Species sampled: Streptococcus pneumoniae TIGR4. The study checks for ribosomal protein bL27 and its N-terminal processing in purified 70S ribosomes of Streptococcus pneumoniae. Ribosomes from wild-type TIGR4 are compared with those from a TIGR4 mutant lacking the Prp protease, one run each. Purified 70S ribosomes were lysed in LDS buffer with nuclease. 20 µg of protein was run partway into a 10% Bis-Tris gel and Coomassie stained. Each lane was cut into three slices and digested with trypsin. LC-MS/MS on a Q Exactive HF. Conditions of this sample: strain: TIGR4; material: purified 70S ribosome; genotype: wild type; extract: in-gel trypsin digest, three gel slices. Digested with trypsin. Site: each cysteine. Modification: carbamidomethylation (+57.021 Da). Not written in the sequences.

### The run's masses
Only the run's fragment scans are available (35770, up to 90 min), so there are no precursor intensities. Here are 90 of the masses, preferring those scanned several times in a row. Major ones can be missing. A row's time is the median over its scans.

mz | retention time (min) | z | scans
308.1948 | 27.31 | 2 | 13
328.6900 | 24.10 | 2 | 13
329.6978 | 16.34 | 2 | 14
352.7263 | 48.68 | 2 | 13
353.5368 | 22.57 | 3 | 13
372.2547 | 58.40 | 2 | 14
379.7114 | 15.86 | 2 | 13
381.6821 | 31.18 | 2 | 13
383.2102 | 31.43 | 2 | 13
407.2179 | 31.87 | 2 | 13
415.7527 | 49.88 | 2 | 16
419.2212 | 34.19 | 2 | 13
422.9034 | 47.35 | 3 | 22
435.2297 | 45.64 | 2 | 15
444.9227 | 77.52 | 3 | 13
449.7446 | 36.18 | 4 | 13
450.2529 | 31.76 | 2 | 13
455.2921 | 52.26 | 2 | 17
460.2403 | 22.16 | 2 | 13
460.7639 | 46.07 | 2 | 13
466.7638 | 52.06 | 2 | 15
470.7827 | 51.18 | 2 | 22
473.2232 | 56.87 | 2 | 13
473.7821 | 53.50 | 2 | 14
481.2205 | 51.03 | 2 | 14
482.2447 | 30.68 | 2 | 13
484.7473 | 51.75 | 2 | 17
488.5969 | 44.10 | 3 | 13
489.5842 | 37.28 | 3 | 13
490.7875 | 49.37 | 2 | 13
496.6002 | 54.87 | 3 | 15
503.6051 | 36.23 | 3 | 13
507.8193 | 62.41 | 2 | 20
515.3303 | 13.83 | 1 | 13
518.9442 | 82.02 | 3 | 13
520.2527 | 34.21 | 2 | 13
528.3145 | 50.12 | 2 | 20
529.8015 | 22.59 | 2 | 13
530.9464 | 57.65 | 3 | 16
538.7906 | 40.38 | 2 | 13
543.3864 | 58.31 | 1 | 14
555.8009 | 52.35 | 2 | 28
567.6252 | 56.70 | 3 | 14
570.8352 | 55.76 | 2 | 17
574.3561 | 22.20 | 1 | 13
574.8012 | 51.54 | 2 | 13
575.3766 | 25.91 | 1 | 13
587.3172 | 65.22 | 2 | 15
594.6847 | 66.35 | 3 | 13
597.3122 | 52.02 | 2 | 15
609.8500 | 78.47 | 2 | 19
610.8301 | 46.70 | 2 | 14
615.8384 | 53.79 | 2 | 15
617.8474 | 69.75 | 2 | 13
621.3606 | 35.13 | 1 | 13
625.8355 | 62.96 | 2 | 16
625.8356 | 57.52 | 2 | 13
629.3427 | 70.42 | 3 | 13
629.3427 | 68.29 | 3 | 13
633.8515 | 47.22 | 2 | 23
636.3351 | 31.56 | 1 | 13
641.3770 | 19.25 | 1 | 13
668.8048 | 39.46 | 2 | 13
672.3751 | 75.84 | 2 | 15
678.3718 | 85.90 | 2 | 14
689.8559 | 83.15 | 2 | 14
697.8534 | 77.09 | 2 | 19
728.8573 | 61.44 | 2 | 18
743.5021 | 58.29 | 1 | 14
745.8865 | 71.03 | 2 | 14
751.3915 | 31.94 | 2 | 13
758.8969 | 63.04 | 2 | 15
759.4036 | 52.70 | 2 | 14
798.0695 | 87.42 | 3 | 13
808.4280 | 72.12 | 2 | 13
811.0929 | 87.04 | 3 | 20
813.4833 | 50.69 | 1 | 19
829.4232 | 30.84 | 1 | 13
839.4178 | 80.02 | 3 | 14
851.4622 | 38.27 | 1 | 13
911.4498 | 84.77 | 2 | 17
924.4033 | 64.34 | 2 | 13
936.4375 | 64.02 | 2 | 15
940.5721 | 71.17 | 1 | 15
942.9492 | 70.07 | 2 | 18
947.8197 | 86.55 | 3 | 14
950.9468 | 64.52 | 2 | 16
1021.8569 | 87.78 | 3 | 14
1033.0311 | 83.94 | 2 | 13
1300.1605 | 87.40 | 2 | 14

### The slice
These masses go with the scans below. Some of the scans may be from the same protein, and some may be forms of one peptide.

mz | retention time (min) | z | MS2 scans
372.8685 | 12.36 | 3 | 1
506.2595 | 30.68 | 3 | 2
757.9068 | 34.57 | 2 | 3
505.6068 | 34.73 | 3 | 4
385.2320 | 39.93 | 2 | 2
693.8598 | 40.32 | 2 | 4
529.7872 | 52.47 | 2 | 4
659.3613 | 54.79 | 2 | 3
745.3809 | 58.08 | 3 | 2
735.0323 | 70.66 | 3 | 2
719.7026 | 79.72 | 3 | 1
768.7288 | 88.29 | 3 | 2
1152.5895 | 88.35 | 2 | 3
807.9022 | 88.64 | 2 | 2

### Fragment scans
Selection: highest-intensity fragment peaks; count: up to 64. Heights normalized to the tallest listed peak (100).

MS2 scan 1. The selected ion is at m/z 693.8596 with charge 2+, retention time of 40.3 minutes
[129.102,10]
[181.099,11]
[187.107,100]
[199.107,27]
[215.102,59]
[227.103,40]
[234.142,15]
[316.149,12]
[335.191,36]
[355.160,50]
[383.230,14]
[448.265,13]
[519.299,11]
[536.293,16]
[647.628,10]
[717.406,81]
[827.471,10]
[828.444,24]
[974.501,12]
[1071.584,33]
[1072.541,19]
Explained peaks: y1-H2O 129.102, a2 187.107, int. TP 199.107, b2 215.102, int. PE 227.103, y2 234.142, b3 316.149, y3 335.191, int. PEQ 355.160, int. PTAI 383.230, y10(2+) 536.293, y7 717.406, y8-H2O 827.471, y8-NH3 828.444, y9 974.501, y10 1071.584
Peptide: DVTPEQPTAITSK - 99%
Protein: Membrane protein insertase YidC 1 (yidC1, Q97NP5)

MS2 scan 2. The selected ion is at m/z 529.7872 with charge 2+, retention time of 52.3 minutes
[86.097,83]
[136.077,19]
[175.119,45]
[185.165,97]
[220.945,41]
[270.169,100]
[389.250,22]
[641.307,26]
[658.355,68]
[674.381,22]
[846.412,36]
Explained peaks: immonium L/I 86.097, y1 175.119, a2 185.165, y3 389.250, y6 658.355, y8 846.412
Peptide: VIGMPGDTIR - 90%
Protein: Signal peptidase I (lepB, O07344)

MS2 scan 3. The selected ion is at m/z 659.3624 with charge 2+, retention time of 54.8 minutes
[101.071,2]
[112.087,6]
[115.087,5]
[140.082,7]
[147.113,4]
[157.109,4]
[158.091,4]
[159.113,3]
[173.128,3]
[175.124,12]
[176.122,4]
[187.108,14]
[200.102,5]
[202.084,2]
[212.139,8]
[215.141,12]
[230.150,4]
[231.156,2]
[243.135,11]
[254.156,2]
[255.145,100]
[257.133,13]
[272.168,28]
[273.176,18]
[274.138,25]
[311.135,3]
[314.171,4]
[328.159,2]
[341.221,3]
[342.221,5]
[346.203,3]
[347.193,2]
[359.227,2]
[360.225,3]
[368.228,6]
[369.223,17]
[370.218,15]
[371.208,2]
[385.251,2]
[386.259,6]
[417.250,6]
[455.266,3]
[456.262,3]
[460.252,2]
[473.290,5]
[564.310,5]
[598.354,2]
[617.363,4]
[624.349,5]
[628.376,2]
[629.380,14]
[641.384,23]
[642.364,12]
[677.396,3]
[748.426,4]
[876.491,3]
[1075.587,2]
Explained peaks: immonium Q 101.071, y1 147.113, a2 215.141, b2 243.135, b3 314.171, y3 346.203, y4 417.250, y5 564.310, y6 677.396, y7 748.426, y8 876.491, y10 1075.587
Peptide: LEAQQALFAAQK - 90%
Protein: Membrane protein insertase YidC 1 (yidC1, Q97NP5)

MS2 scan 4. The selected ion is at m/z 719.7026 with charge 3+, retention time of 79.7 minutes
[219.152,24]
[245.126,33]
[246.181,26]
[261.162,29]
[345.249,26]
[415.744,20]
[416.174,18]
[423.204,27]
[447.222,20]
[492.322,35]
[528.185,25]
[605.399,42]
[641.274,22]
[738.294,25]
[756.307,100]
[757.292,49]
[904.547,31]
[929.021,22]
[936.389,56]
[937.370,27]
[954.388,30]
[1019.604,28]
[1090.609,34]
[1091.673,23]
Explained peaks: y2 246.181, int. LF 261.162, y3 345.249, b4 423.204, y4 492.322, y5 605.399, b6 641.274, b7-H2O 738.294, b7 756.307, y8 904.547, b9-H2O 936.389, b9 954.388, y10 1090.609
Peptide: VEGHSMDPTLADGEILFVVK - 99%
Protein: Signal peptidase I (lepB, O07344)

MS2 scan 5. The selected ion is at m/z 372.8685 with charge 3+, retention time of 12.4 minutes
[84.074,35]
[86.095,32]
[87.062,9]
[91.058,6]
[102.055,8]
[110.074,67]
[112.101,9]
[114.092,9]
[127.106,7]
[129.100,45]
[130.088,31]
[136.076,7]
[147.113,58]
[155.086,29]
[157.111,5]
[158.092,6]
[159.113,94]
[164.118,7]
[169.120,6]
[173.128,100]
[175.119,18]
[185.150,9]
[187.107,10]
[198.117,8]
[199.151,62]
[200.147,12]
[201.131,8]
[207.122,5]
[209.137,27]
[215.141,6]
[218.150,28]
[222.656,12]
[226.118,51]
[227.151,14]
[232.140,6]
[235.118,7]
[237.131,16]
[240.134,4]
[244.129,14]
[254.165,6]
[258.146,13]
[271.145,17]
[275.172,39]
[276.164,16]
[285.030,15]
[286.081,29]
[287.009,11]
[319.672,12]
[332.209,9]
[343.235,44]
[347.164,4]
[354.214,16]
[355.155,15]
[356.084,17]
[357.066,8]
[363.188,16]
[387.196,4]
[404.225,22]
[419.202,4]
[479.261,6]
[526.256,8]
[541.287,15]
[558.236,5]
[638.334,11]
Explained peaks: immonium L/I 86.095, immonium E 102.055, immonium H 110.074, y1-NH3 158.092, y1 175.119, a2 209.137, b2 237.131, b4(2+) 240.134, y4(2+) 271.145, y2 276.164, y5(2+) 319.672, b3-H2O 332.209, y3-NH3 387.196, y3 404.225, b4 479.261, y4 541.287, y5 638.334
Peptide: HVLEPHQTR - 99%
Protein: Membrane protein insertase YidC 1 (yidC1, Q97NP5)

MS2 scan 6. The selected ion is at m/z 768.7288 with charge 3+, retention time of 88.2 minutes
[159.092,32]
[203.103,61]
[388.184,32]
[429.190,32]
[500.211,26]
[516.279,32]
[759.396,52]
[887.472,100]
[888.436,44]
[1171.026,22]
Explained peaks: immonium W 159.092, b2 203.103, b4 388.184, int. PTGFI 516.279, y7 759.396, y9 887.472
Peptide: TTGQPTGFIWNTIGAPMAEAIK - 60%
Protein: Membrane protein insertase YidC 1 (yidC1, Q97NP5), if the peptide is right

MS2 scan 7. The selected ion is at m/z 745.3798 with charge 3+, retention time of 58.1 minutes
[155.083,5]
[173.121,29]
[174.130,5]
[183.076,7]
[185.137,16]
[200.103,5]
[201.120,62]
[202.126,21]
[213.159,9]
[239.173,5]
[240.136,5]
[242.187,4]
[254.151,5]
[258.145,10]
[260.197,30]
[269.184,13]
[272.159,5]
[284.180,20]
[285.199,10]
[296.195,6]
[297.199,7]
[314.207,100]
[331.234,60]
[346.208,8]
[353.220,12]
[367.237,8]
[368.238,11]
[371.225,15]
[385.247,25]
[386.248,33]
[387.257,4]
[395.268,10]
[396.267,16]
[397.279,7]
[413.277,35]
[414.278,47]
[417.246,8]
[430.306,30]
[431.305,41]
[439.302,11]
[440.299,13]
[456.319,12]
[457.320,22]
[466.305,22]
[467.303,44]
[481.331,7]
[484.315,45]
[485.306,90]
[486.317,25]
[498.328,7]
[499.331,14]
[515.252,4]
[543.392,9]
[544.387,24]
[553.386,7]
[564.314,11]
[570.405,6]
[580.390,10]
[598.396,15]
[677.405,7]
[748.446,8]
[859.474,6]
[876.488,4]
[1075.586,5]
Against scan 3, this peptide measures about 916.41 Da heavier. Recurring here: that scan's y3, y4, y5, y6, y8 and y10.
Explained peaks: b2-H2O 183.076, y2-NH3 258.145, y3 346.208, y4 417.246, y5 564.314, y6 677.405, y7 748.446, y8-NH3 859.474, y8 876.488, y10 1075.586
Peptide: EATTQEEKLEAQQALFAAQK - 90%
Protein: Membrane protein insertase YidC 1 (yidC1, Q97NP5)

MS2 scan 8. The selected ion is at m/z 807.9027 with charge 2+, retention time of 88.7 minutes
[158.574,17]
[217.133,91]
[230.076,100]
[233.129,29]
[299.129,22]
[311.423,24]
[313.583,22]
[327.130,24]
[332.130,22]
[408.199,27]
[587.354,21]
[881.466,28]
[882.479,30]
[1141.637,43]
Explained peaks: b2 230.076, a3 299.129, b3 327.130, y5 587.354
Peptide: DNPFPYFFLNVNK - 90%
Protein: Pr6Pr family membrane protein (SP_1601, A0A0H2UQX7)

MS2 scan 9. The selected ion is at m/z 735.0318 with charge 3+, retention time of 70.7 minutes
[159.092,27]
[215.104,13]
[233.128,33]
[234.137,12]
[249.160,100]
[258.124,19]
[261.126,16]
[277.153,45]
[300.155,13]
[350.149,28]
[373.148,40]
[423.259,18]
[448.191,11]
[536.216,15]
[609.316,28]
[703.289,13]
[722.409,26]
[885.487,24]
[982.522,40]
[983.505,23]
Explained peaks: a2 249.160, b2 277.153, int. LAD 300.155, y3 423.259, y5 609.316, y6 722.409, y7 885.487, y8 982.522
Peptide: LYINDKETDEPYLADYIK - 90%
Protein: Signal peptidase I (lepB, O07344)

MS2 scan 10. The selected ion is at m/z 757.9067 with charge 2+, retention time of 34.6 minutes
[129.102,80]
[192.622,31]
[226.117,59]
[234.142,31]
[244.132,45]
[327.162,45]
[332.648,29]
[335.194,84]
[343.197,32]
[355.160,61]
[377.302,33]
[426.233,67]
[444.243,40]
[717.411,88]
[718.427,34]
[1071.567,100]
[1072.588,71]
Against scan 1, this peptide measures about 128.09 Da heavier. Recurring here: scan 1's y2, y3, y7 and y10. Shifted by that mass: that scan's b2 to 343.197 (b3 here), b3 to 444.243 (b4 here).
Explained peaks: y1-H2O 129.102, b2-H2O 226.117, y2 234.142, b2 244.132, y3 335.194, b3 343.197, int. PEQ 355.160, b4-H2O 426.233, b4 444.243, y7 717.411, y10 1071.567
Peptide: KDVTPEQPTAITSK - 90%
Protein: Membrane protein insertase YidC 1 (yidC1, Q97NP5)

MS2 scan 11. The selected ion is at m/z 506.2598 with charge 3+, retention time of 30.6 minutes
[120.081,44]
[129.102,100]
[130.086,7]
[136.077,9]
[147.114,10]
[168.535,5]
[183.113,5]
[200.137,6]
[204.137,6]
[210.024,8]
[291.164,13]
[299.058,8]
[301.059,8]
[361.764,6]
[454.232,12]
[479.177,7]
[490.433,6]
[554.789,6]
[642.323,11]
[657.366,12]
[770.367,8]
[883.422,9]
Explained peaks: immonium F 120.081, y1-H2O 129.102, y1-NH3 130.086, immonium Y 136.077, y1 147.114, y2 204.137, y3 291.164, y4 454.232, y10-H2O(2+) 554.789, y7 770.367
Peptide: FKDDKLQSTYSGK - 90%
Protein: Signal peptidase I (lepB, O07344)

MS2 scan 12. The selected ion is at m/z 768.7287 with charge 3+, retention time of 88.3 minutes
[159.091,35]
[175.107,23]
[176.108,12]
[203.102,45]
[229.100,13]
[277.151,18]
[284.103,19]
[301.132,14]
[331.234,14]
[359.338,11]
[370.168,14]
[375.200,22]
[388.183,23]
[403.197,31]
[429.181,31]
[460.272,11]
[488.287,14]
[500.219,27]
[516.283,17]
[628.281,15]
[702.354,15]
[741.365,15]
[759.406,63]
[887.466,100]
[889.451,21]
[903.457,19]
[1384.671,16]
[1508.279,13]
Explained peaks: immonium W 159.091, a2 175.107, b2 203.102, int. PM 229.100, y3 331.234, b4-H2O 370.168, b4 388.183, int. PTGF 403.197, int. PMAE 429.181, y4 460.272, int. PMAEA 500.219, int. PTGFI 516.283, y7 759.406, y9 887.466, b9 903.457
Peptide: TTGQPTGFIWNTIGAPMAEAIK - 90%
Protein: Membrane protein insertase YidC 1 (yidC1, Q97NP5)

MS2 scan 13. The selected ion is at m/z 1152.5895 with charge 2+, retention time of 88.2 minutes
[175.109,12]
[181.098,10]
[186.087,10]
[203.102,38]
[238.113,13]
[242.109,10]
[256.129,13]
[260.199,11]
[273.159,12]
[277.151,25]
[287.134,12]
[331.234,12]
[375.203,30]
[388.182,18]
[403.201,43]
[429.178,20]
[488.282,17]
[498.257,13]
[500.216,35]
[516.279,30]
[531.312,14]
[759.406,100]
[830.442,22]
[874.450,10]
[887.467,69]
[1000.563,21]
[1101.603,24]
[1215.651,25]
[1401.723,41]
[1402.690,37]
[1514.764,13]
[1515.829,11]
The same neutral mass as scan 12, in a different charge state and at about the same time. Recurring here: that scan's b2, b4, y3, y7 and y9.
Explained peaks: a2 175.109, int. GQ 186.087, b2 203.102, b3-H2O 242.109, int. PTG 256.129, y2 260.199, int. TGQ 287.134, y3 331.234, b4 388.182, int. PTGF 403.201, int. PMAE 429.178, int. PMAEA 500.216, int. PTGFI 516.279, y5 531.312, y7 759.406, y8 830.442, y9 887.467, y10 1000.563, y11 1101.603, y12 1215.651, y13 1401.723
Peptide: TTGQPTGFIWNTIGAPMAEAIK - 99%
Protein: Membrane protein insertase YidC 1 (yidC1, Q97NP5)

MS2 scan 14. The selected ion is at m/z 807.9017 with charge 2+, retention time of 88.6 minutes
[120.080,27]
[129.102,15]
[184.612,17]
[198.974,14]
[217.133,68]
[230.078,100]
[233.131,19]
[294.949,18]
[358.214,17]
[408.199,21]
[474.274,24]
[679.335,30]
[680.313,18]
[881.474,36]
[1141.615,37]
Explained peaks: immonium F 120.080, y1-H2O 129.102, b2 230.078, y4 474.274, y7 881.474, y9 1141.615
Peptide: DNPFPYFFLNVNK - 90%
Protein: Pr6Pr family membrane protein (SP_1601, A0A0H2UQX7)

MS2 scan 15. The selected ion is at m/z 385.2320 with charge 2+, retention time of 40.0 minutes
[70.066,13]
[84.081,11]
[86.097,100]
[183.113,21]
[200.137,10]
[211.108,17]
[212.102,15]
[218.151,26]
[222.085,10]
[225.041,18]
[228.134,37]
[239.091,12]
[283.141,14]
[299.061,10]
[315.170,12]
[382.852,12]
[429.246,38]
Explained peaks: immonium P 70.066, immonium K-NH3 84.081, immonium L/I 86.097, a2 200.137, b2-NH3 211.108, int. PN 212.102, y2 218.151, b2 228.134, int. PNA 283.141, y3-NH3 315.170, y4 429.246
Peptide: LNIPNAK - 90%
Protein: Pr6Pr family membrane protein (SP_1601, A0A0H2UQX7)

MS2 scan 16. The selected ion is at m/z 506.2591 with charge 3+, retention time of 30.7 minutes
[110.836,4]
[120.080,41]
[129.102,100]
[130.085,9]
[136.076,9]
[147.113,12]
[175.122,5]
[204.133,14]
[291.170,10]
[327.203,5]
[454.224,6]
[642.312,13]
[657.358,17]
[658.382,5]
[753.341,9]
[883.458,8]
Same precursor as scan 11 and at about the same time. The peaks in common include that scan's y1, y2, y3 and y4.
Explained peaks: immonium F 120.080, y1-H2O 129.102, y1-NH3 130.085, immonium Y 136.076, y1 147.113, y2 204.133, y3 291.170, y4 454.224, y6 642.312, y7-NH3 753.341, y8 883.458
Peptide: FKDDKLQSTYSGK - 99%
Protein: Signal peptidase I (lepB, O07344)

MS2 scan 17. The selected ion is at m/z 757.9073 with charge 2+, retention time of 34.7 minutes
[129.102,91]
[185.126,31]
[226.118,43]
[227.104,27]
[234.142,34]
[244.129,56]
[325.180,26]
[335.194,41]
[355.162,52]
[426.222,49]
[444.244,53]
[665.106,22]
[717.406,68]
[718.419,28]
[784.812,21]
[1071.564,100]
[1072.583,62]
The same precursor as scan 10 and at about the same time. The peaks in common include that scan's b2, b4, y2, y3, y7 and y10.
Explained peaks: y1-H2O 129.102, int. AI 185.126, b2-H2O 226.118, b2-NH3 227.104, y2 234.142, b2 244.129, y3 335.194, int. PEQ 355.162, b4 444.244, y7 717.406, y10 1071.564
Peptide: KDVTPEQPTAITSK - 90%
Protein: Membrane protein insertase YidC 1 (yidC1, Q97NP5)

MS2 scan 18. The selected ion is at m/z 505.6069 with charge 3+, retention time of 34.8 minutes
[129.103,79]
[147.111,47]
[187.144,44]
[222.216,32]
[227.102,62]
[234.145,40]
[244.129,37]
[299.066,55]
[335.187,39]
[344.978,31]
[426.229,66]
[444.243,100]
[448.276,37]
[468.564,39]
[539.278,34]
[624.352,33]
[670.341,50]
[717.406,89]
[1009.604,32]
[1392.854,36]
Same neutral mass as scan 10, at another charge and at about the same time. Recurring here: scan 10's b2, b4, y2, y3 and y7.
Explained peaks: y1-H2O 129.103, y1 147.111, b2-NH3 227.102, y2 234.145, b2 244.129, y3 335.187, b4-H2O 426.229, b4 444.243, y4 448.276, b6 670.341, y7 717.406
Peptide: KDVTPEQPTAITSK - 99%
Protein: Membrane protein insertase YidC 1 (yidC1, Q97NP5)

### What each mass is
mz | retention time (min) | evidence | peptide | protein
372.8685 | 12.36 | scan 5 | HVLEPHQTR | yidC1
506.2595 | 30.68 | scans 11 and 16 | FKDDKLQSTYSGK | lepB
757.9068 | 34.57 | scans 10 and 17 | KDVTPEQPTAITSK | yidC1
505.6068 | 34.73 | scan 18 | KDVTPEQPTAITSK | yidC1
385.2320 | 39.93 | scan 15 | LNIPNAK | Pr6Pr family membrane protein (A0A0H2UQX7)
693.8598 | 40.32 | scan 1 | DVTPEQPTAITSK | yidC1
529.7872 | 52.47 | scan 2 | VIGMPGDTIR | lepB
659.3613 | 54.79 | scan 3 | LEAQQALFAAQK | yidC1
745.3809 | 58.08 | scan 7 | EATTQEEKLEAQQALFAAQK | yidC1
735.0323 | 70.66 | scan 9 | LYINDKETDEPYLADYIK | lepB
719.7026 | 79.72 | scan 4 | VEGHSMDPTLADGEILFVVK | lepB
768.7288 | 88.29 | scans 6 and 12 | TTGQPTGFIWNTIGAPMAEAIK | yidC1
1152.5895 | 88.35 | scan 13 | TTGQPTGFIWNTIGAPMAEAIK | yidC1
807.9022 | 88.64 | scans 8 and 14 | DNPFPYFFLNVNK | Pr6Pr family membrane protein (A0A0H2UQX7)

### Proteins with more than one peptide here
- Scans 1, 3, 5, 7, 10, 12, 13, 17 and 18: 6 peptides of Membrane protein insertase YidC 1 (yidC1, Q97NP5). These scans cover residues 29-50, 98-106, 109-128 and 281-294 of its 308 residues. Scan 6 may belong here too.
- Scans 2, 4, 9, 11 and 16: 4 peptides of Signal peptidase I (lepB, O07344). These scans cover residues 34-53, 78-87, 93-110 and 112-124 of its 204 residues.
- Scans 8, 14 and 15: 2 peptides of Pr6Pr family membrane protein (SP_1601, A0A0H2UQX7). These scans cover residues 156-175 of its 209 residues.